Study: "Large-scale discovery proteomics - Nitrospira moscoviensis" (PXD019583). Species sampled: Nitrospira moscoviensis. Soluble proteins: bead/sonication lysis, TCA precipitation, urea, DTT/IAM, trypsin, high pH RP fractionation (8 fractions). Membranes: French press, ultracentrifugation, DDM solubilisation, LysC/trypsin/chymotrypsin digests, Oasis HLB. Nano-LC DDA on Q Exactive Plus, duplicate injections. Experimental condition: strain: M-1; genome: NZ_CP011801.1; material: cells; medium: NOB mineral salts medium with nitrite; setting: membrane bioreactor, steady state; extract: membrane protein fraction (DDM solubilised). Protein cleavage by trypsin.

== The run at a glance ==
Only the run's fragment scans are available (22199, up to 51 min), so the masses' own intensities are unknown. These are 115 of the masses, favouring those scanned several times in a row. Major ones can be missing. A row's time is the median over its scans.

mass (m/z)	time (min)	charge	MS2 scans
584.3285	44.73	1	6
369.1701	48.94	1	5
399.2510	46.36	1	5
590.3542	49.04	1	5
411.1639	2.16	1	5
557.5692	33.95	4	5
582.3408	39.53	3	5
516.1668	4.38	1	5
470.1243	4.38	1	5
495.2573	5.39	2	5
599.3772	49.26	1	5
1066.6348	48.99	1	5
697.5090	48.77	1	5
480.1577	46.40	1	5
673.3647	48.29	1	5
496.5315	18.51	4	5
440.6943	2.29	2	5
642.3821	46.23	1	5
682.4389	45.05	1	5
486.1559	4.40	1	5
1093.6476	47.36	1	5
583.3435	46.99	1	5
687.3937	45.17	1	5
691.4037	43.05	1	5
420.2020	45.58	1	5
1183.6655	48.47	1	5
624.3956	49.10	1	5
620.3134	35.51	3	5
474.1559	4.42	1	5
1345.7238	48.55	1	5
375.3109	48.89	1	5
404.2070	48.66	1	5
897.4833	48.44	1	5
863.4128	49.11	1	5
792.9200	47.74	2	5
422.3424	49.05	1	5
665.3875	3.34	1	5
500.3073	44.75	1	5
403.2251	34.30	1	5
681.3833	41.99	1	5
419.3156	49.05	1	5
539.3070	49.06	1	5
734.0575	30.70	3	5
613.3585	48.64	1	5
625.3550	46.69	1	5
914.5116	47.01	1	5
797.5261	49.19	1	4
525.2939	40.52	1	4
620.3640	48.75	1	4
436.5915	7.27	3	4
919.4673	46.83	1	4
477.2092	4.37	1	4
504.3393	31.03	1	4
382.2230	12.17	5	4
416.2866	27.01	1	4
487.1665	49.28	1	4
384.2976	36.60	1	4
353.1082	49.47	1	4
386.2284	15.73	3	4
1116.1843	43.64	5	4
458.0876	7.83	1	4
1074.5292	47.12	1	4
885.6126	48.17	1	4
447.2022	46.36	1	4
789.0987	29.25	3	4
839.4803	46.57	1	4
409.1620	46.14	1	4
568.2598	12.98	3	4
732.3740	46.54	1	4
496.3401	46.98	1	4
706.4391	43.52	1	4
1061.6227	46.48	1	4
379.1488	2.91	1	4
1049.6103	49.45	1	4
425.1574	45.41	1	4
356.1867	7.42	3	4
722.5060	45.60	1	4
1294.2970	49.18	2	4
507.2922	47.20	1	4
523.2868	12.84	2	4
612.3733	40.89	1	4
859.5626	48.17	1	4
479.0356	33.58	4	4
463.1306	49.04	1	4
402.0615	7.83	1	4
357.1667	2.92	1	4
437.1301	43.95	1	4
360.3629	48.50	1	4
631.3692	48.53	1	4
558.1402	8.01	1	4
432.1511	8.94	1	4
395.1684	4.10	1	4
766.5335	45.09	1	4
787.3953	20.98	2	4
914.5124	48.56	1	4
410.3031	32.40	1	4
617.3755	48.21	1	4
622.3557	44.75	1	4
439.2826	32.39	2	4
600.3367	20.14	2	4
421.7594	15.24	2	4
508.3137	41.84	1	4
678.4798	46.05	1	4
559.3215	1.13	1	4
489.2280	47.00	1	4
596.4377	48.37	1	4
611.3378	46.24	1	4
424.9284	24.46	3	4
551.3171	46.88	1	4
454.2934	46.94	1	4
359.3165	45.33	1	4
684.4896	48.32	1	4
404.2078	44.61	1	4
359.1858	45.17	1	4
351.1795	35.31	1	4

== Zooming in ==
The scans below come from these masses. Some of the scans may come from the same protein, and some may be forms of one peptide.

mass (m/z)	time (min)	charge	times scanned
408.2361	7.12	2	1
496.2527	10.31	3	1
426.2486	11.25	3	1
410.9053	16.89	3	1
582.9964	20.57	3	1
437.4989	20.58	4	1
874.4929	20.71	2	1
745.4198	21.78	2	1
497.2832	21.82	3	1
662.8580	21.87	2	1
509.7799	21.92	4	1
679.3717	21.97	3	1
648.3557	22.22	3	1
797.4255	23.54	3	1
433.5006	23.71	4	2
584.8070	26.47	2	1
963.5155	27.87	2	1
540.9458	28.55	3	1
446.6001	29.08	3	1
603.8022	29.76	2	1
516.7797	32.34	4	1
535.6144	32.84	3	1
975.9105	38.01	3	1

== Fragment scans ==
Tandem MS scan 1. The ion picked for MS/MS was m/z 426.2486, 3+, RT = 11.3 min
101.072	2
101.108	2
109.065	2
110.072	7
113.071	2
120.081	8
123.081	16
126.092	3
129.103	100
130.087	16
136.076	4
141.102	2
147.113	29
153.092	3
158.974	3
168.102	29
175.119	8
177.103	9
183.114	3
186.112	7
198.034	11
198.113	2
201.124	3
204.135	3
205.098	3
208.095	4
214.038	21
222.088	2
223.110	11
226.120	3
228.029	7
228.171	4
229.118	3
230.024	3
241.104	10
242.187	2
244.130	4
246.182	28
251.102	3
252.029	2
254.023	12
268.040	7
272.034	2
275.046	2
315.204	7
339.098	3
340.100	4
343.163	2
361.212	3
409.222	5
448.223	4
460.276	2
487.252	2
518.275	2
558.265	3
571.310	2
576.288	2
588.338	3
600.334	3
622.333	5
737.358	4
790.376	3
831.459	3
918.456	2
Possible peptides: {"IKGFDKQVDVK": "firm, 99%"}
Protein: ATP synthase subunit alpha (atpA, A0A0K2G725)
Peak labels:
m/z 101.07: Imm-Q
m/z 101.11: Imm-K
m/z 120.08: Imm-F
m/z 129.10: y1-H2O
m/z 130.09: y1-NH3
m/z 141.10: b3-H2O++
m/z 147.11: y1
m/z 228.17: y2-H2O
m/z 242.19: b2
m/z 246.18: y2
m/z 361.21: y3
m/z 448.22: internal KGFD
m/z 460.28: y4
m/z 518.28: y9++
m/z 571.31: y5-NH3
m/z 588.34: y5
m/z 831.46: y7
Apparently also in the isolation window: LDNVAYR (2+), giving y1 175.12, b2 229.12, b3 343.16, y3 409.22, y5 622.33, y6 737.36

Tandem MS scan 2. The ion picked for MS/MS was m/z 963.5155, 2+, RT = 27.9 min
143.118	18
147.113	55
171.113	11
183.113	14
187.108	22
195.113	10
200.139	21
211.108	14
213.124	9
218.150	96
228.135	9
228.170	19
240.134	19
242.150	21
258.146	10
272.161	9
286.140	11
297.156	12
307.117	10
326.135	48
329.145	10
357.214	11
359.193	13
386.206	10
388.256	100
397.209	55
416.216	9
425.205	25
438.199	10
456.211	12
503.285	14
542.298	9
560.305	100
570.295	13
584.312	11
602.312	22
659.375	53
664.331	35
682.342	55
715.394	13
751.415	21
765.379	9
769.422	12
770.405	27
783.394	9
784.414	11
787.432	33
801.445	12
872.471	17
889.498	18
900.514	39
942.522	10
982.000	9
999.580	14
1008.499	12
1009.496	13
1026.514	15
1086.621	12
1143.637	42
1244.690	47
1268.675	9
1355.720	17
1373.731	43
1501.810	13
Possible peptides: {"(-17.03)-QVDVKETGSVIQVGDGIAK": "firm, 99%"}
Protein: ATP synthase subunit alpha (atpA, A0A0K2G725)
Peak labels:
m/z 143.12: internal GI-CO
m/z 147.11: y1
m/z 171.11: internal GI
m/z 183.11: a2
m/z 187.11: internal SV
m/z 200.14: y2-H2O
m/z 211.11: b2
m/z 218.15: y2
m/z 228.14: internal QV
m/z 228.17: internal VK
m/z 240.13: internal KE-H2O
m/z 242.15: internal IQ
m/z 258.15: internal KE
m/z 286.14: internal DGI
m/z 326.14: b3
m/z 329.15: internal VGDG
m/z 357.21: internal VKE
m/z 359.19: internal KET
m/z 388.26: y4
m/z 397.21: a4
m/z 416.22: internal KETG
m/z 425.21: b4
m/z 503.29: y5
m/z 542.30: y6-H2O
m/z 560.31: y6
m/z 570.30: b11++
m/z 659.38: y7
m/z 664.33: b6-H2O
m/z 682.34: b6
m/z 751.42: y15++
m/z 765.38: b7-H2O
m/z 769.42: y8-H2O
m/z 770.41: y8-NH3
m/z 783.39: b7
m/z 787.43: y8
m/z 900.51: y9
m/z 999.58: y10
m/z 1008.50: b10-H2O
m/z 1009.50: b10-NH3
m/z 1026.51: b10
m/z 1086.62: y11
m/z 1143.64: y12
m/z 1244.69: y13
m/z 1355.72: y14-H2O
m/z 1373.73: y14
m/z 1501.81: y15

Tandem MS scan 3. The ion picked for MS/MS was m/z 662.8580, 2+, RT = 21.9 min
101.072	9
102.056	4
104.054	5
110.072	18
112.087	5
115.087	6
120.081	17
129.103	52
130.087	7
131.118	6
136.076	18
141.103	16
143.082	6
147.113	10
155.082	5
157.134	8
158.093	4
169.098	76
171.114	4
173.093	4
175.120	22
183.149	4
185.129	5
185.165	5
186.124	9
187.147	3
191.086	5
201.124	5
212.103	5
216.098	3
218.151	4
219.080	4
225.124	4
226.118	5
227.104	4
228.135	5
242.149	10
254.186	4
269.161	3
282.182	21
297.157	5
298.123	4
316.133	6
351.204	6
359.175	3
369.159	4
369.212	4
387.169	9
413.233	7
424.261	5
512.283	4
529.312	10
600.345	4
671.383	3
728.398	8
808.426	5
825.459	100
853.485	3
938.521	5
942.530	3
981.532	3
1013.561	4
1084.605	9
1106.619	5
Possible peptides: {"SMPALPGAAPAVSR": "firm, 99%"}
Protein: NADH-quinone oxidoreductase, membrane subunit M (nuoM, A0A0K2G7P2)
Peak labels:
m/z 104.05: Imm-M
m/z 112.09: Imm-R-NH3
m/z 158.09: y1-NH3
m/z 175.12: y1
m/z 191.09: a2
m/z 219.08: b2
m/z 226.12: internal PGA
m/z 282.18: internal PAL
m/z 297.16: internal PGAA
m/z 298.12: b3-H2O
m/z 316.13: b3
m/z 359.18: a4
m/z 369.16: b4-H2O
m/z 387.17: b4
m/z 413.23: y9++
m/z 512.28: y5-NH3
m/z 529.31: y5
m/z 600.35: y6
m/z 671.38: y7
m/z 728.40: y8
m/z 808.43: y9-NH3
m/z 825.46: y9
m/z 1106.62: y12

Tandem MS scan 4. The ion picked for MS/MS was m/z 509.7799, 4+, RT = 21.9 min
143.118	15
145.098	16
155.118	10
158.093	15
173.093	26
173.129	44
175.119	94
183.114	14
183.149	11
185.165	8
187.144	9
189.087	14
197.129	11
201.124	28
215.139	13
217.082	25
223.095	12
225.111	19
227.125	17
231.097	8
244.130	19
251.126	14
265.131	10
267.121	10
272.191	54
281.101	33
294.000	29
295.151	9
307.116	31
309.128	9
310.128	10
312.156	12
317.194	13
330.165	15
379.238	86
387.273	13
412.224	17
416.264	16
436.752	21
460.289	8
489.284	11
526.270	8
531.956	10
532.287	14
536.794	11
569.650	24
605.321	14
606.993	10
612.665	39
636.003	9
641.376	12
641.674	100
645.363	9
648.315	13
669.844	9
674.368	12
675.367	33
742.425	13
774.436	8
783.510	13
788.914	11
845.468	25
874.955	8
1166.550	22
Possible peptides: {"LSELVREHAEDVDRLVR": "firm, 99%"}
Protein: Uncharacterized protein (NITMOv2_2413, A0A0K2GD02)
Peak labels:
m/z 158.09: y1-NH3
m/z 173.13: a2
m/z 175.12: y1
m/z 183.11: b2-H2O
m/z 189.09: internal SE-CO
m/z 201.12: b2
m/z 217.08: internal SE
m/z 272.19: y4++
m/z 312.16: b3-H2O
m/z 330.17: b3
m/z 379.24: y6++
m/z 387.27: y3
m/z 436.75: y7++
m/z 531.96: y13+++
m/z 532.29: y13+++ isotope
m/z 536.79: y9++
m/z 569.65: y14+++
m/z 605.32: y10++
m/z 612.67: y15+++
m/z 641.38: y5-NH3
m/z 641.67: y16+++
m/z 669.84: y11++
m/z 788.91: y13-NH3++

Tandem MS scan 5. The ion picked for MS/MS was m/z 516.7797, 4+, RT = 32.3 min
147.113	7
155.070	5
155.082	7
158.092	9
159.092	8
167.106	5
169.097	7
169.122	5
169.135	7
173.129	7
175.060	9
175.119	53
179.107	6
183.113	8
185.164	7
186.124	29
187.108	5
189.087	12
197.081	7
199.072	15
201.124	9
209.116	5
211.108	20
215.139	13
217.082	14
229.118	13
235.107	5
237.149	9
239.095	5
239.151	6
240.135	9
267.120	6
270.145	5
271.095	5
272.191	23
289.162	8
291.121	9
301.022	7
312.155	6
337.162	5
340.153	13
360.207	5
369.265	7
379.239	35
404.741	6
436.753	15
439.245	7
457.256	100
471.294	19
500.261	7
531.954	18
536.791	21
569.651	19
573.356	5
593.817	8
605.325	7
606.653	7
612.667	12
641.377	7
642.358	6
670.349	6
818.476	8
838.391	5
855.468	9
Compared with scan 4, this peptide measures about 28.00 Da heavier. Recurring here: scan 4's y4++, y6++, y7++, y9++, y10++, y13+++, y14+++ and y15+++. Moved by the same mass: that scan's b2 to 229.12.
Possible peptides: {"(+27.99)-LSELVREHAEDVDRLVR": "good, 85%", "something else": "speculative, 15%"}
Protein: Uncharacterized protein (NITMOv2_2413, A0A0K2GD02)
Peak labels:
m/z 158.09: y1-NH3
m/z 175.12: y1
m/z 201.12: a2
m/z 211.11: b2-H2O
m/z 229.12: b2
m/z 272.19: y4++
m/z 340.15: b3-H2O
m/z 369.27: y3-H2O
m/z 379.24: y6++
m/z 436.75: y7++
m/z 531.95: y13+++
m/z 536.79: y9++
m/z 569.65: y14+++
m/z 605.33: y10++
m/z 612.67: y15+++
m/z 641.38: y5-NH3
m/z 855.47: b7

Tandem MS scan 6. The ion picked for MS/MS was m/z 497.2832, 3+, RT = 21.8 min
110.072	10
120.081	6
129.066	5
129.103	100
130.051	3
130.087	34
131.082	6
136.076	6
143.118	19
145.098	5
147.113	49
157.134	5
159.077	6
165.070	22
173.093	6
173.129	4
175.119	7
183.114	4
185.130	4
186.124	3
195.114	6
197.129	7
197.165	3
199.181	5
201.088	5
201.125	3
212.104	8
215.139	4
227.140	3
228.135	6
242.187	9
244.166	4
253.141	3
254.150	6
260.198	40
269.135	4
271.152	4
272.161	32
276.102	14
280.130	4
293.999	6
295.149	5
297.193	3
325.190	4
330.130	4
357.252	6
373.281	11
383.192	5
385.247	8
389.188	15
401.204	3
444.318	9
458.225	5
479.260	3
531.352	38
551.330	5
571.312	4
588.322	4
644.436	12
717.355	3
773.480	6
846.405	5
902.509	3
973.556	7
Possible peptides: {"M(+15.99)QIKAEEISAIIK": "firm, 99%"}
Protein: ATP synthase subunit alpha (atpA, A0A0K2G725)
Peak labels:
m/z 129.10: y1-H2O
m/z 130.09: y1-NH3
m/z 147.11: y1
m/z 212.10: b2-CH4SO
m/z 242.19: y2-H2O
m/z 254.15: internal ISA-H2O
m/z 260.20: y2
m/z 272.16: internal ISA
m/z 276.10: b2
m/z 325.19: b3-CH4SO
m/z 330.13: internal AEE
m/z 373.28: y3
m/z 385.25: internal ISAI
m/z 389.19: b3
m/z 401.20: internal EISA
m/z 444.32: y4
m/z 458.23: internal KAEE
m/z 531.35: y5
m/z 551.33: y10++
m/z 588.32: b5
m/z 644.44: y6
m/z 717.36: b6
m/z 773.48: y7
m/z 846.41: b7
m/z 973.56: y9

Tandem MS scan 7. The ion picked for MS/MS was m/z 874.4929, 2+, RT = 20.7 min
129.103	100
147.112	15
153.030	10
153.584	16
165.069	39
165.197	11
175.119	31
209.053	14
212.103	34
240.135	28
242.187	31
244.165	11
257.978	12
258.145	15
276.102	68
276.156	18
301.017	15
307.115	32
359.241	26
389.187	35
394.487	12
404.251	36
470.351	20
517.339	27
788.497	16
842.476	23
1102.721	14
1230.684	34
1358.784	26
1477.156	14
Possible peptides: {"M(+15.99)QIKAEEISAIIKEK selected as M+1": "firm, 99%"}
Protein: ATP synthase subunit alpha (atpA, A0A0K2G725)
Peak labels:
m/z 129.10: y1-H2O
m/z 147.11: y1
m/z 212.10: b2-CH4SO
m/z 258.15: y2-H2O
m/z 276.10: b2
m/z 276.16: y2
m/z 389.19: b3
m/z 404.25: y3
m/z 517.34: y4
m/z 788.50: y7
m/z 1230.68: y11
m/z 1358.78: y12

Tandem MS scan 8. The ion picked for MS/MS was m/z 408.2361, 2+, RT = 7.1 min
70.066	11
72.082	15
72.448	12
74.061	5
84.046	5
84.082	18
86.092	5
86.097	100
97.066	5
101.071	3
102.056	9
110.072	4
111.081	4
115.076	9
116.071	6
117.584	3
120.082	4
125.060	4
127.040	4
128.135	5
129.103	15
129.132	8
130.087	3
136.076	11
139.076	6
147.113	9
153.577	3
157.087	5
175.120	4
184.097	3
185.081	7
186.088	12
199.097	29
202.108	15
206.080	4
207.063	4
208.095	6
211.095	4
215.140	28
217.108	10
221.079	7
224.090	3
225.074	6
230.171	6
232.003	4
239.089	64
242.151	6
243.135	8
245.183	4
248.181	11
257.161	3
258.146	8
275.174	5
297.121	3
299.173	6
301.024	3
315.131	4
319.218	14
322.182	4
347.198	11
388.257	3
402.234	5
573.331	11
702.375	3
Possible peptides: {"LEGQLQK": "firm, 98%"}
Protein: Uncharacterized protein (NITMOv2_2413, A0A0K2GD02)
Peak labels:
m/z 84.05: Imm-E-H2O
m/z 84.08: Imm-K-NH3
m/z 86.10: Imm-L/I
m/z 101.07: Imm-Q
m/z 102.06: Imm-E
m/z 129.10: y1-H2O
m/z 130.09: y1-NH3
m/z 147.11: y1
m/z 215.14: a2
m/z 243.14: b2
m/z 257.16: y2-H2O
m/z 258.15: y2-NH3
m/z 275.17: y2
m/z 297.12: internal EGQ-H2O
m/z 299.17: internal GQL
m/z 315.13: internal EGQ
m/z 388.26: y3
m/z 573.33: y5
m/z 702.38: y6

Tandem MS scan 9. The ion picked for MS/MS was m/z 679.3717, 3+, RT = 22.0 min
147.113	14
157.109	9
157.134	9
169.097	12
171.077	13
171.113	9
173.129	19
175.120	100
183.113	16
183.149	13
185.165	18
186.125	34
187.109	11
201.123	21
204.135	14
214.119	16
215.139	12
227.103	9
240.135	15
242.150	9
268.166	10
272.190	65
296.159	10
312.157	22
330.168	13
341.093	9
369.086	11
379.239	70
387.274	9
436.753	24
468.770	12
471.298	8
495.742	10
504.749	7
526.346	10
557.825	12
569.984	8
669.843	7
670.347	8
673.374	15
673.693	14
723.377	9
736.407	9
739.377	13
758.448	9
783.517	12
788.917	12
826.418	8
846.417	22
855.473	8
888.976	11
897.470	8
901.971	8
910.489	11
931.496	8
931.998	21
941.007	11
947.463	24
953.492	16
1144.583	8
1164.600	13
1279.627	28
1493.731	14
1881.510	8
Same neutral mass as scan 4, in a different charge state and at about the same time. Recurring here: scan 4's b2, b3, y1, y3, y4++, y6++, y7++ and y11++.
Possible peptides: {"LSELVREHAEDVDRLVR": "firm, 99%"}
Protein: Uncharacterized protein (NITMOv2_2413, A0A0K2GD02)
Peak labels:
m/z 157.11: y1-H2O
m/z 173.13: a2
m/z 175.12: y1
m/z 183.11: b2-H2O
m/z 201.12: b2
m/z 272.19: y4++
m/z 312.16: b3-H2O
m/z 330.17: b3
m/z 379.24: y6++
m/z 387.27: y3
m/z 436.75: y7++
m/z 526.35: y4-NH3
m/z 669.84: y11++
m/z 670.35: y11++ isotope
m/z 673.37: precursor-H2O+++
m/z 673.69: precursor-NH3+++
m/z 739.38: y12-NH3++
m/z 788.92: y13-NH3++
m/z 855.47: y7-NH3
m/z 931.50: b16++
m/z 953.49: y16-NH3++
m/z 1164.60: b10
m/z 1279.63: b11
m/z 1493.73: b13

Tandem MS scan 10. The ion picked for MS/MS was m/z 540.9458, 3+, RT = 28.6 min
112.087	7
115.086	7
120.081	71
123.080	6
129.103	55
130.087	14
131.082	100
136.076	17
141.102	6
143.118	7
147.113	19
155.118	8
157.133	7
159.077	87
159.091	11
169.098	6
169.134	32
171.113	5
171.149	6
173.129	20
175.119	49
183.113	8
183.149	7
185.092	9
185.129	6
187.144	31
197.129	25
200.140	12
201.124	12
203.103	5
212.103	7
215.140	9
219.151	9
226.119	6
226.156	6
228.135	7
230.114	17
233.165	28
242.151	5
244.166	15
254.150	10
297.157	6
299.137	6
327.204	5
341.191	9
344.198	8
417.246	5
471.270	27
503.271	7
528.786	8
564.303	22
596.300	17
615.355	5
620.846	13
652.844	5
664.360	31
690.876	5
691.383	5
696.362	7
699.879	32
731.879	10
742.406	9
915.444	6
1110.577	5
Possible peptides: {"SAASLADM(+15.99)VWRLER": "firm, 99%"}
Protein: Uncharacterized protein (NITMOv2_2413, A0A0K2GD02)
Peak labels:
m/z 112.09: Imm-R-NH3
m/z 131.08: a2
m/z 159.08: b2
m/z 159.09: Imm-W
m/z 175.12: y1
m/z 212.10: b3-H2O
m/z 230.11: b3
m/z 299.14: b4-H2O
m/z 417.25: y3
m/z 471.27: y7-CH4SO++
m/z 503.27: y7++
m/z 564.30: y9-CH4SO++
m/z 596.30: y9++
m/z 620.85: y10-CH4SO++
m/z 652.84: y10++
m/z 664.36: y11-CH4SO++
m/z 696.36: y11++
m/z 699.88: y12-CH4SO++
m/z 731.88: y12++
m/z 742.41: y5-NH3

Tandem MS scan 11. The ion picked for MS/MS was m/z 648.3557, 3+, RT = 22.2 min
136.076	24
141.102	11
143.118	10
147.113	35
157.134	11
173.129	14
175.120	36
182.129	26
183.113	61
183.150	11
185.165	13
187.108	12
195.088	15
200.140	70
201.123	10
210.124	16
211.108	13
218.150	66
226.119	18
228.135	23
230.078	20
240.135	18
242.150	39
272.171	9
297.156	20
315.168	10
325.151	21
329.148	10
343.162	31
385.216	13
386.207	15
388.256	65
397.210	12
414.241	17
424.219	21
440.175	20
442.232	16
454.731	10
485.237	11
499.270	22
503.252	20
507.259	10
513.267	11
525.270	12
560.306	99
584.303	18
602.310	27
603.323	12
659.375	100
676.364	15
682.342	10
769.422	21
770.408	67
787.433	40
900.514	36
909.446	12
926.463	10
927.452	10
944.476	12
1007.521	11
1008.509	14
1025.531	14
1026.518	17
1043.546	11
Compared with scan 2, this peptide measures about 17.03 Da heavier. Shared peaks include that scan's y1, y2, y4, y6, y7, y8 and y9. Shifted by that mass: scan 2's b2 to 228.14, b3 to 343.16, b4 to 442.23, b10 to 1043.55.
Possible peptides: {"QVDVKETGSVIQVGDGIAK": "firm, 99%"}
Protein: ATP synthase subunit alpha (atpA, A0A0K2G725)
Peak labels:
m/z 147.11: y1
m/z 187.11: internal SV
m/z 200.14: a2
m/z 201.12: y2-NH3
m/z 210.12: b2-H2O
m/z 211.11: b2-NH3
m/z 218.15: y2
m/z 228.14: b2
m/z 230.08: internal GDG
m/z 242.15: internal IQ
m/z 315.17: a3
m/z 325.15: b3-H2O
m/z 329.15: internal VGDG
m/z 343.16: b3
m/z 385.22: y8-H2O++
m/z 388.26: y4
m/z 424.22: b4-H2O
m/z 442.23: b4
m/z 513.27: b10-H2O++
m/z 560.31: y6
m/z 659.38: y7
m/z 682.34: b6-NH3
m/z 769.42: y8-H2O
m/z 770.41: y8-NH3
m/z 787.43: y8
m/z 900.51: y9
m/z 926.46: b9-H2O
m/z 927.45: b9-NH3
m/z 944.48: b9
m/z 1025.53: b10-H2O
m/z 1026.52: b10-NH3
m/z 1043.55: b10

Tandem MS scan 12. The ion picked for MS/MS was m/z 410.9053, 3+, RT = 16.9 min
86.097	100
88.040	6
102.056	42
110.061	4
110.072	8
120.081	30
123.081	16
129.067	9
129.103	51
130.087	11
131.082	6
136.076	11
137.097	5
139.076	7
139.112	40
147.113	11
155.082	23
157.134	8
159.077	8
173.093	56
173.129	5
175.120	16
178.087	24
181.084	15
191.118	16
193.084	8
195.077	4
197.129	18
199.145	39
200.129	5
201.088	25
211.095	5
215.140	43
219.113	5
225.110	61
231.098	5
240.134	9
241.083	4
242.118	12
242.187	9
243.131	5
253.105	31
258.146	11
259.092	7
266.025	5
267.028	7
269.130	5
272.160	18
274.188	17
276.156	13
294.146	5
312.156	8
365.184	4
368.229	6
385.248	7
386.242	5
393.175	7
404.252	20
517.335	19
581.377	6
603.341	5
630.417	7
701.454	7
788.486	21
Possible peptides: {"AEEISAIIKEK": "firm, 99%"}
Protein: ATP synthase subunit alpha (atpA, A0A0K2G725)
Peak labels:
m/z 86.10: Imm-L/I
m/z 102.06: Imm-E
m/z 129.10: y1-H2O
m/z 130.09: y1-NH3
m/z 147.11: y1
m/z 173.09: a2
m/z 201.09: b2
m/z 258.15: y2-H2O
m/z 272.16: internal ISA
m/z 276.16: y2
m/z 386.24: y3-H2O
m/z 404.25: y3
m/z 517.34: y4
m/z 630.42: y5
m/z 701.45: y6
m/z 788.49: y7

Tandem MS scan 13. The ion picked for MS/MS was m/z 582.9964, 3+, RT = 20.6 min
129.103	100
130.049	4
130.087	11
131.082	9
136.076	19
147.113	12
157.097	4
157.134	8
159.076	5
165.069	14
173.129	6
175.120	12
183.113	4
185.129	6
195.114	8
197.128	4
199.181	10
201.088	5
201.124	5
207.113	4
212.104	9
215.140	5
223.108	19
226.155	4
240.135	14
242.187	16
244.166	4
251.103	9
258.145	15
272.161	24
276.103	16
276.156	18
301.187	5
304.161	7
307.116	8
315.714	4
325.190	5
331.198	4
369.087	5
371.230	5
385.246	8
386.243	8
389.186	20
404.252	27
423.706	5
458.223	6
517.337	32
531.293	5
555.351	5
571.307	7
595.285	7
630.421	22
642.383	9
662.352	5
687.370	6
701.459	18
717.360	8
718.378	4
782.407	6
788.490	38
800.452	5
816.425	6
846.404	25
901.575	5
Compared with scan 6, the neutral mass is about 257.14 Da heavier. Recurring here: that scan's b2, b3, b6, b7 and y1. Moved by the same mass: scan 6's y2 to 517.34 (y4 here), y3 to 630.42 (y5 here), y4 to 701.46 (y6 here), y5 to 788.49 (y7 here), y6 to 901.58 (y8 here).
Possible peptides: {"M(+15.99)QIKAEEISAIIKEK": "firm, 99%"}
Protein: ATP synthase subunit alpha (atpA, A0A0K2G725)
Peak labels:
m/z 129.10: y1-H2O
m/z 130.09: y1-NH3
m/z 147.11: y1
m/z 212.10: b2-CH4SO
m/z 258.15: y2-H2O
m/z 272.16: internal ISA
m/z 276.10: b2
m/z 276.16: y2
m/z 315.71: y5++
m/z 325.19: b3-CH4SO
m/z 371.23: internal IKE
m/z 385.25: internal ISAI
m/z 386.24: y3-H2O
m/z 389.19: b3
m/z 404.25: y3
m/z 423.71: b7++
m/z 458.22: internal KAEE
m/z 517.34: y4
m/z 630.42: y5
m/z 701.46: y6
m/z 717.36: b6
m/z 782.41: b7-CH4SO
m/z 788.49: y7
m/z 846.40: b7
m/z 901.58: y8

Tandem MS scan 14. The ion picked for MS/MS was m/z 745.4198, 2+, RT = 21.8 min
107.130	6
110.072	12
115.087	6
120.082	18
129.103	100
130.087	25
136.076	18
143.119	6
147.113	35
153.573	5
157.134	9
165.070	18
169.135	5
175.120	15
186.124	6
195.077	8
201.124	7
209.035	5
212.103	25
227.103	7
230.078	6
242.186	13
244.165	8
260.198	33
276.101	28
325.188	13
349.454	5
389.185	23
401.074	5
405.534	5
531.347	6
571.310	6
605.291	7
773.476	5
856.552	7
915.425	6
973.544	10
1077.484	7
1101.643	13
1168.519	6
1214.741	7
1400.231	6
Same neutral mass as scan 6, at another charge and at about the same time. Recurring here: scan 6's b2, b3, y1, y2, y5, y7 and y9.
Possible peptides: {"M(+15.99)QIKAEEISAIIK": "firm, 99%"}
Protein: ATP synthase subunit alpha (atpA, A0A0K2G725)
Peak labels:
m/z 129.10: y1-H2O
m/z 130.09: y1-NH3
m/z 147.11: y1
m/z 212.10: b2-CH4SO
m/z 242.19: y2-H2O
m/z 260.20: y2
m/z 276.10: b2
m/z 325.19: b3-CH4SO
m/z 389.19: b3
m/z 531.35: y5
m/z 773.48: y7
m/z 973.54: y9
m/z 1101.64: y10
m/z 1214.74: y11

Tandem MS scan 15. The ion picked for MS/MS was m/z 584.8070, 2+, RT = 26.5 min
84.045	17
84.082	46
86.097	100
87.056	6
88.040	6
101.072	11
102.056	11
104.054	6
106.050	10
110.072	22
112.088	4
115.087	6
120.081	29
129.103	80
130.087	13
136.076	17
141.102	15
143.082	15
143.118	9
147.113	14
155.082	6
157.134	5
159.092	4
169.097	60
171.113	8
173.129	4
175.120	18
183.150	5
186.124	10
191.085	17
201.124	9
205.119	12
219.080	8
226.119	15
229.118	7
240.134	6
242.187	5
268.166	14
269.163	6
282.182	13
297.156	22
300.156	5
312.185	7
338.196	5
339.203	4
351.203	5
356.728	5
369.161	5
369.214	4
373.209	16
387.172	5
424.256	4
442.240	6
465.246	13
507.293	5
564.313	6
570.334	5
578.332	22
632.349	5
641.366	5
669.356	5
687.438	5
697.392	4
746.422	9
Against scan 3, this peptide measures about 156.10 Da lighter. The peaks in common include that scan's b2 and b4. Shifted by that mass: that scan's y5 to 373.21 (y4 here), y9 to 669.36 (y8 here).
Possible peptides: {"SMPALPGAAPAVS": "fair, 75%", "something else": "speculative, 25%"}
Protein: NADH-quinone oxidoreductase, membrane subunit M (nuoM, A0A0K2G7P2), if the peptide is right
Peak labels:
m/z 86.10: Imm-L/I
m/z 88.04: y1-H2O
m/z 104.05: Imm-M
m/z 106.05: y1
m/z 191.09: a2
m/z 205.12: y2
m/z 219.08: b2
m/z 226.12: internal PGA
m/z 240.13: internal AAP
m/z 268.17: internal LPG
m/z 282.18: internal PAL
m/z 297.16: internal PGAA
m/z 339.20: internal ALPG
m/z 369.16: b4-H2O
m/z 373.21: y4
m/z 387.17: b4
m/z 465.25: internal PGAAPA
m/z 507.29: internal PALPGA
m/z 669.36: y8

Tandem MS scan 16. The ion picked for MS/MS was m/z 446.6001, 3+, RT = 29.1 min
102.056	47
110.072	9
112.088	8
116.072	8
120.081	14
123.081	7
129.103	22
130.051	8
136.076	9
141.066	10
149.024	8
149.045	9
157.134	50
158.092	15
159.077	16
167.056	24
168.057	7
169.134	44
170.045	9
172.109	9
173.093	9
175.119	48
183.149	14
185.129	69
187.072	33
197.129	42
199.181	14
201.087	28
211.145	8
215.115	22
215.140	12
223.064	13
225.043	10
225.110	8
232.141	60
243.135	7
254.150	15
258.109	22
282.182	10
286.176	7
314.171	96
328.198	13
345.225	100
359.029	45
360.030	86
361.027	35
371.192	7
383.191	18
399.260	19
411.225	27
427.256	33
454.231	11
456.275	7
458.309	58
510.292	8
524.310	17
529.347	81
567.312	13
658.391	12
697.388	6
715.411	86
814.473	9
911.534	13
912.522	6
Possible peptides: {"IAEIPVGEALIGR": "firm, 99%"}
Protein: ATP synthase subunit alpha (atpA, A0A0K2G725)
Peak labels:
m/z 102.06: Imm-E
m/z 112.09: Imm-R-NH3
m/z 157.13: a2
m/z 158.09: y1-NH3
m/z 159.08: internal GE-CO
m/z 169.13: internal PV-CO
m/z 173.09: internal AE-CO
m/z 175.12: y1
m/z 183.15: internal IP-CO
m/z 185.13: b2
m/z 187.07: internal GE
m/z 197.13: internal PV
m/z 201.09: internal AE
m/z 211.15: internal IP
m/z 215.12: y2-NH3
m/z 215.14: internal EI-CO
m/z 232.14: y2
m/z 243.14: internal EI
m/z 254.15: internal PVG
m/z 258.11: internal GEA
m/z 286.18: a3
m/z 314.17: b3
m/z 328.20: y3-NH3
m/z 345.23: y3
m/z 371.19: internal GEAL
m/z 383.19: internal PVGE
m/z 399.26: a4
m/z 411.23: internal AEIP
m/z 427.26: b4
m/z 454.23: internal PVGEA
m/z 456.28: y9++
m/z 458.31: y4
m/z 524.31: b5
m/z 529.35: y5
m/z 567.31: internal PVGEAL
m/z 658.39: y6
m/z 715.41: y7
m/z 814.47: y8
m/z 911.53: y9

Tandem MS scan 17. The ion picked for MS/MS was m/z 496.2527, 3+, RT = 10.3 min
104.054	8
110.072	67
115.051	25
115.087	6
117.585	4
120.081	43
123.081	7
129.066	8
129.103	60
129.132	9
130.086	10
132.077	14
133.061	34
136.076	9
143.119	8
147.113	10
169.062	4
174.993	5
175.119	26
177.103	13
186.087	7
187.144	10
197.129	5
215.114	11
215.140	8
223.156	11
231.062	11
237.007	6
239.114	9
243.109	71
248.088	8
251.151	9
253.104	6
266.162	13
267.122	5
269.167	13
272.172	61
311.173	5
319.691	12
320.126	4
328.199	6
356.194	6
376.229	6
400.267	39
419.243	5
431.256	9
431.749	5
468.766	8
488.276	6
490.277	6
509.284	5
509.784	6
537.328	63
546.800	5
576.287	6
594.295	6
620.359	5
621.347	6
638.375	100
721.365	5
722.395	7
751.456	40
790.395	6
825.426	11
Possible peptides: {"HLREANSKVGFDN": "good, 90%"}
Protein: Uncharacterized protein (NITMOv2_2413, A0A0K2GD02)
Peak labels:
m/z 110.07: Imm-H
m/z 115.05: y1-H2O
m/z 120.08: Imm-F
m/z 133.06: y1
m/z 223.16: a2
m/z 231.06: y2-NH3
m/z 248.09: y2
m/z 251.15: b2
m/z 320.13: internal GFD
m/z 509.28: b9-H2O++
m/z 546.80: b10++
m/z 790.40: b7-H2O

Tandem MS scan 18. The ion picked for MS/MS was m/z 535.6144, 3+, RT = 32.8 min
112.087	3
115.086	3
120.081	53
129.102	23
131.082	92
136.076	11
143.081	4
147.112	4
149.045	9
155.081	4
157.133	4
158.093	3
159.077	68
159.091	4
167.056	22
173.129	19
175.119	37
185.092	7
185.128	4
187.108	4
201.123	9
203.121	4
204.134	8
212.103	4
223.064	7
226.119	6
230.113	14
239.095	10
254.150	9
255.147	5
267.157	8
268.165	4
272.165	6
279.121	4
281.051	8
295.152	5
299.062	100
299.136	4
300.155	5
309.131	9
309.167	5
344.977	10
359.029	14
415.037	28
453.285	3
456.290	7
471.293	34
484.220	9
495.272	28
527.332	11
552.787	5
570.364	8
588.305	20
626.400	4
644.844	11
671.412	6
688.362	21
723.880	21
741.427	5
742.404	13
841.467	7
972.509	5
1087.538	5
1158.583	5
Compared with scan 10, the neutral mass is about 15.99 Da lighter. Recurring here: that scan's b2, b3 and y1. Shifted by that mass, divided by the ion's charge: that scan's y7++ to 495.27, y9++ to 588.31, y10++ to 644.84, y11++ to 688.36, y12++ to 723.88.
Possible peptides: {"SAASLADMVWRLER": "firm, 99%"}
Protein: Uncharacterized protein (NITMOv2_2413, A0A0K2GD02)
Peak labels:
m/z 112.09: Imm-R-NH3
m/z 115.09: internal AA-CO
m/z 131.08: a2
m/z 143.08: internal AA
m/z 157.13: internal LA-CO
m/z 158.09: y1-NH3
m/z 159.08: b2
m/z 159.09: Imm-W
m/z 173.13: internal SL-CO
m/z 175.12: y1
m/z 185.13: internal LA
m/z 201.12: internal SL
m/z 212.10: b3-H2O
m/z 230.11: b3
m/z 299.14: b4-H2O
m/z 300.16: internal LAD
m/z 495.27: y7++
m/z 552.79: y8++
m/z 588.31: y9++
m/z 644.84: y10++
m/z 688.36: y11++
m/z 723.88: y12++
m/z 742.40: y5-NH3
m/z 841.47: y6-NH3
m/z 972.51: y7-NH3
m/z 1087.54: y8-NH3
m/z 1158.58: y9-NH3

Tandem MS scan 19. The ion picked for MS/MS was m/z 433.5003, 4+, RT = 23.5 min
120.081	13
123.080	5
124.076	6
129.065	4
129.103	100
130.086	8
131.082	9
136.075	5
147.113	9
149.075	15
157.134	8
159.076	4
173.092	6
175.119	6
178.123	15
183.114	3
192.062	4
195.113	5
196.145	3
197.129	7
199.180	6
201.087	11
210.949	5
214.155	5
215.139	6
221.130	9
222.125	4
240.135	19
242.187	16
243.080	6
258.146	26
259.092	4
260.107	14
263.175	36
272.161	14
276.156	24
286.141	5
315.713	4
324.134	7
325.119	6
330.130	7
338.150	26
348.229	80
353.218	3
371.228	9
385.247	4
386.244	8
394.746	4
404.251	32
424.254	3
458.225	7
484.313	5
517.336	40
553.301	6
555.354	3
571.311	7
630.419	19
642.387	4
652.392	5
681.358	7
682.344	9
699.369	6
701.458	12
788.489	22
Relative to scan 13, this peptide measures about 16.00 Da lighter. The peaks in common include scan 13's y1, y2, y3, y4, y5, y5++, y6 and y7. Shifted by that mass: scan 13's b2 to 260.11.
Possible peptides: {"MQIKAEEISAIIKEK": "firm, 99%"}
Protein: ATP synthase subunit alpha (atpA, A0A0K2G725)
Peak labels:
m/z 129.10: y1-H2O
m/z 130.09: y1-NH3
m/z 147.11: y1
m/z 243.08: b2-NH3
m/z 258.15: y2-H2O
m/z 260.11: b2
m/z 272.16: internal ISA
m/z 276.16: y2
m/z 315.71: y5++
m/z 330.13: internal AEE
m/z 353.22: internal IKE-H2O
m/z 371.23: internal IKE
m/z 385.25: internal ISAI
m/z 386.24: y3-H2O
m/z 394.75: y7++
m/z 404.25: y3
m/z 458.23: internal KAEE
m/z 484.31: internal IIKE
m/z 517.34: y4
m/z 630.42: y5
m/z 701.46: y6
m/z 788.49: y7

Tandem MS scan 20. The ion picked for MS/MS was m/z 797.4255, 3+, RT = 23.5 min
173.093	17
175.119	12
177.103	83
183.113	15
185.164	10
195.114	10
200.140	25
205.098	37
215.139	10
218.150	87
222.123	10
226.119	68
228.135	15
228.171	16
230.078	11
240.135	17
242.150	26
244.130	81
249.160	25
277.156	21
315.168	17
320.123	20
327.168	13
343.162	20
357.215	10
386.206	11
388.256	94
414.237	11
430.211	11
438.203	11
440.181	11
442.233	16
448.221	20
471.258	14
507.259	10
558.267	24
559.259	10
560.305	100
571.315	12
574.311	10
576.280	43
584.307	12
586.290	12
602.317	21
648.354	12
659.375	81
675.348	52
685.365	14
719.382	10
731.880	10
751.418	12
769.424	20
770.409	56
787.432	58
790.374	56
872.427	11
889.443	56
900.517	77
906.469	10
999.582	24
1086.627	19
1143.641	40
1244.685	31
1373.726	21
Compared with scan 11, the neutral mass is about 447.21 Da heavier. Recurring here: scan 11's y2, y4, y6, y7, y8 and y9. Shifted by that mass: scan 11's b2 to 675.35 (b6 here), b3 to 790.37 (b7 here), b4 to 889.44 (b8 here).
Possible peptides: {"GFDKQVDVKETGSVIQVGDGIAK": "firm, 99%"}
Protein: ATP synthase subunit alpha (atpA, A0A0K2G725)
Peak labels:
m/z 177.10: a2
m/z 200.14: y2-H2O
m/z 205.10: b2
m/z 218.15: y2
m/z 228.14: internal QV
m/z 228.17: internal VK
m/z 230.08: internal GDG
m/z 242.15: internal IQ
m/z 244.13: internal DK
m/z 320.12: b3
m/z 343.16: internal QVD
m/z 357.22: internal VKE
m/z 388.26: y4
m/z 430.21: b4-H2O
m/z 442.23: internal QVDV
m/z 448.22: b4
m/z 471.26: internal DKQV
m/z 558.27: b5-H2O
m/z 560.31: y6
m/z 576.28: b5
m/z 659.38: y7
m/z 675.35: b6
m/z 751.42: y15++
m/z 769.42: y8-H2O
m/z 770.41: y8-NH3
m/z 787.43: y8
m/z 790.37: b7
m/z 889.44: b8
m/z 900.52: y9
m/z 999.58: y10
m/z 1086.63: y11
m/z 1143.64: y12
m/z 1244.69: y13
m/z 1373.73: y14

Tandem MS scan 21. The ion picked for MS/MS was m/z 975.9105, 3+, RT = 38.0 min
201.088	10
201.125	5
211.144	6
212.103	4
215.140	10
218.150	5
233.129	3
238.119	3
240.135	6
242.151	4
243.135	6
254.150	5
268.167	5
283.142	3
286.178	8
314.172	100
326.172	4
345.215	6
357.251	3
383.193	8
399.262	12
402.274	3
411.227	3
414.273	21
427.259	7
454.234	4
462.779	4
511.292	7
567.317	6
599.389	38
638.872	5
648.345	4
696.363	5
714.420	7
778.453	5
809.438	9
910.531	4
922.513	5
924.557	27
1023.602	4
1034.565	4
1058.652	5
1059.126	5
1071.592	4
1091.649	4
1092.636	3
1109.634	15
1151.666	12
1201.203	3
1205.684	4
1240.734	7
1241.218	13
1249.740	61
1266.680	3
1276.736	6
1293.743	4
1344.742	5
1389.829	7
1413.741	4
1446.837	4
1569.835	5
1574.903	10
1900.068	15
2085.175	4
Possible peptides: {"IAEIPVGEALIGRVVNAIGQPIDGKGPIK selected as M+1": "good, 90%"}
Protein: ATP synthase subunit alpha (atpA, A0A0K2G725)
Peak labels:
m/z 201.09: internal AE
m/z 211.14: internal IP
m/z 215.14: internal EI-CO
m/z 242.15: internal AIG
m/z 243.14: internal EI
m/z 254.15: internal PVG
m/z 268.17: internal GPI
m/z 283.14: internal GQP
m/z 286.18: a3
m/z 314.17: b3
m/z 326.17: internal PID
m/z 357.25: y3
m/z 383.19: internal PVGE
m/z 399.26: a4
m/z 411.23: internal AEIP
m/z 414.27: y4
m/z 427.26: b4
m/z 454.23: internal QPID
m/z 462.78: y9++
m/z 511.29: internal PIDGK
m/z 567.32: internal PVGEAL
m/z 599.39: y6
m/z 638.87: y13-NH3++
m/z 714.42: y7
m/z 809.44: b8
m/z 924.56: y9
m/z 1058.65: y21++
m/z 1109.63: y11
m/z 1151.67: y23++
m/z 1201.20: y24++
m/z 1205.68: y12-NH3
m/z 1240.73: y25-H2O++
m/z 1241.22: y25-NH3++
m/z 1249.74: y25++
m/z 1276.74: y13-NH3
m/z 1293.74: y13

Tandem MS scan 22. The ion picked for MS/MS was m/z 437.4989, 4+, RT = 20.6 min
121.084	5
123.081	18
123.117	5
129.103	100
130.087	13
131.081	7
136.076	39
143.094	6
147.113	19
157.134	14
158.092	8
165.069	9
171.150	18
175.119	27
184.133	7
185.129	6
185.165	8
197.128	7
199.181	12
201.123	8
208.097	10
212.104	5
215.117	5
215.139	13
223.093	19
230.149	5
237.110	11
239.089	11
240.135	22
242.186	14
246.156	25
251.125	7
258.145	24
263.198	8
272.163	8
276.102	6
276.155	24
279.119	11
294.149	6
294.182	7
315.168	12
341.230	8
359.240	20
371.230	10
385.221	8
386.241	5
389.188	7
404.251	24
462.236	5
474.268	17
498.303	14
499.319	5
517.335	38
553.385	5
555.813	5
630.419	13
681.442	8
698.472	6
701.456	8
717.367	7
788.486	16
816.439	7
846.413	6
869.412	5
Same neutral mass as scan 13, at another charge and at about the same time. Shared peaks include that scan's b7, y1, y2, y3, y4, y5, y6 and y7.
Possible peptides: {"M(+15.99)QIKAEEISAIIKEK": "firm, 99%"}
Protein: ATP synthase subunit alpha (atpA, A0A0K2G725)
Peak labels:
m/z 129.10: y1-H2O
m/z 130.09: y1-NH3
m/z 147.11: y1
m/z 212.10: b2-CH4SO
m/z 258.15: y2-H2O
m/z 272.16: internal ISA
m/z 276.10: b2
m/z 276.16: y2
m/z 371.23: internal IKE
m/z 386.24: y3-H2O
m/z 389.19: b3
m/z 404.25: y3
m/z 499.32: y4-H2O
m/z 517.34: y4
m/z 630.42: y5
m/z 701.46: y6
m/z 717.37: b6
m/z 788.49: y7
m/z 846.41: b7

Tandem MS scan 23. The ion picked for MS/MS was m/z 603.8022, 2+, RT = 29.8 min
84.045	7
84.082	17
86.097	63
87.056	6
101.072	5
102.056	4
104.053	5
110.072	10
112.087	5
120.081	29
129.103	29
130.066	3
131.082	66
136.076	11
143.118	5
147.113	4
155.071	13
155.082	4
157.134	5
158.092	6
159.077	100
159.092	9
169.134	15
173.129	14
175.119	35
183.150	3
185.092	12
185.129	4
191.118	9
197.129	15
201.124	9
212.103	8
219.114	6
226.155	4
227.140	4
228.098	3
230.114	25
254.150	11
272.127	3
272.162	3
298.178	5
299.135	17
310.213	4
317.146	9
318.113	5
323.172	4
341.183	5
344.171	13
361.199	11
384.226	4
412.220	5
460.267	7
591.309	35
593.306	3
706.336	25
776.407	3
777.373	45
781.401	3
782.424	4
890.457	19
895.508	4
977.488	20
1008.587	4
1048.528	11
Compared with scan 18, the neutral mass is about 398.23 Da lighter. The peaks in common include scan 18's b2, b3 and y1.
Possible peptides: {"SAASLADMVWR": "firm, 99%"}
Protein: Uncharacterized protein (NITMOv2_2413, A0A0K2GD02)
Peak labels:
m/z 86.10: Imm-L/I
m/z 104.05: Imm-M
m/z 112.09: Imm-R-NH3
m/z 131.08: a2
m/z 157.13: internal LA-CO
m/z 158.09: y1-NH3
m/z 159.08: b2
m/z 159.09: Imm-W
m/z 173.13: internal SL-CO
m/z 175.12: y1
m/z 185.13: internal LA
m/z 201.12: internal SL
m/z 212.10: b3-H2O
m/z 230.11: b3
m/z 254.15: internal ASL-H2O
m/z 272.16: internal ASL
m/z 299.14: b4-H2O
m/z 317.15: b4
m/z 318.11: internal ADM
m/z 344.17: y2-NH3
m/z 361.20: y2
m/z 412.22: b5-H2O
m/z 460.27: y3
m/z 591.31: y4
m/z 706.34: y5
m/z 777.37: y6
m/z 890.46: y7
m/z 977.49: y8
m/z 1048.53: y9

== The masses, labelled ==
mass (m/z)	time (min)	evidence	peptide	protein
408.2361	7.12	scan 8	LEGQLQK	Uncharacterized protein (A0A0K2GD02)
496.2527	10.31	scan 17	HLREANSKVGFDN	Uncharacterized protein (A0A0K2GD02)
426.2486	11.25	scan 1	IKGFDKQVDVK	atpA
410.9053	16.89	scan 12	AEEISAIIKEK	atpA
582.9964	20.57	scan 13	M(+15.99)QIKAEEISAIIKEK	atpA
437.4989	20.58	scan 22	M(+15.99)QIKAEEISAIIKEK	atpA
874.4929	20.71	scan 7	M(+15.99)QIKAEEISAIIKEK selected as M+1	atpA
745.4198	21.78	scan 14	M(+15.99)QIKAEEISAIIK	atpA
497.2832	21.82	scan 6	M(+15.99)QIKAEEISAIIK	atpA
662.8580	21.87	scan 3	SMPALPGAAPAVSR	nuoM
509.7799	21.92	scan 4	LSELVREHAEDVDRLVR	Uncharacterized protein (A0A0K2GD02)
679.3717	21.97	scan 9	LSELVREHAEDVDRLVR	Uncharacterized protein (A0A0K2GD02)
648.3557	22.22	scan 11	QVDVKETGSVIQVGDGIAK	atpA
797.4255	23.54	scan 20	GFDKQVDVKETGSVIQVGDGIAK	atpA
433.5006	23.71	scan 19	MQIKAEEISAIIKEK	atpA
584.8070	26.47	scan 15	SMPALPGAAPAVS (uncertain)	nuoM, if the peptide is right
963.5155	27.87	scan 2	(-17.03)-QVDVKETGSVIQVGDGIAK	atpA
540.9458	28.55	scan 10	SAASLADM(+15.99)VWRLER	Uncharacterized protein (A0A0K2GD02)
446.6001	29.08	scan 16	IAEIPVGEALIGR	atpA
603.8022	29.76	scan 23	SAASLADMVWR	Uncharacterized protein (A0A0K2GD02)
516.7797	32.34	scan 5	(+27.99)-LSELVREHAEDVDRLVR	Uncharacterized protein (A0A0K2GD02)
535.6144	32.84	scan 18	SAASLADMVWRLER	Uncharacterized protein (A0A0K2GD02)
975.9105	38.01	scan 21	IAEIPVGEALIGRVVNAIGQPIDGKGPIK selected as M+1	atpA

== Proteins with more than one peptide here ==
- Scans 1, 2, 6, 7, 11, 12, 13, 14, 16, 19, 20, 21 and 22: 8 peptides of ATP synthase subunit alpha (atpA, A0A0K2G725). These scans cover residues 1-40 and 94-122 of its 505 residues.
- Scans 4, 5, 8, 9, 10, 17, 18 and 23: 5 peptides of Uncharacterized protein (NITMOv2_2413, A0A0K2GD02). These scans cover residues 25-62 and 88-100 of its 100 residues.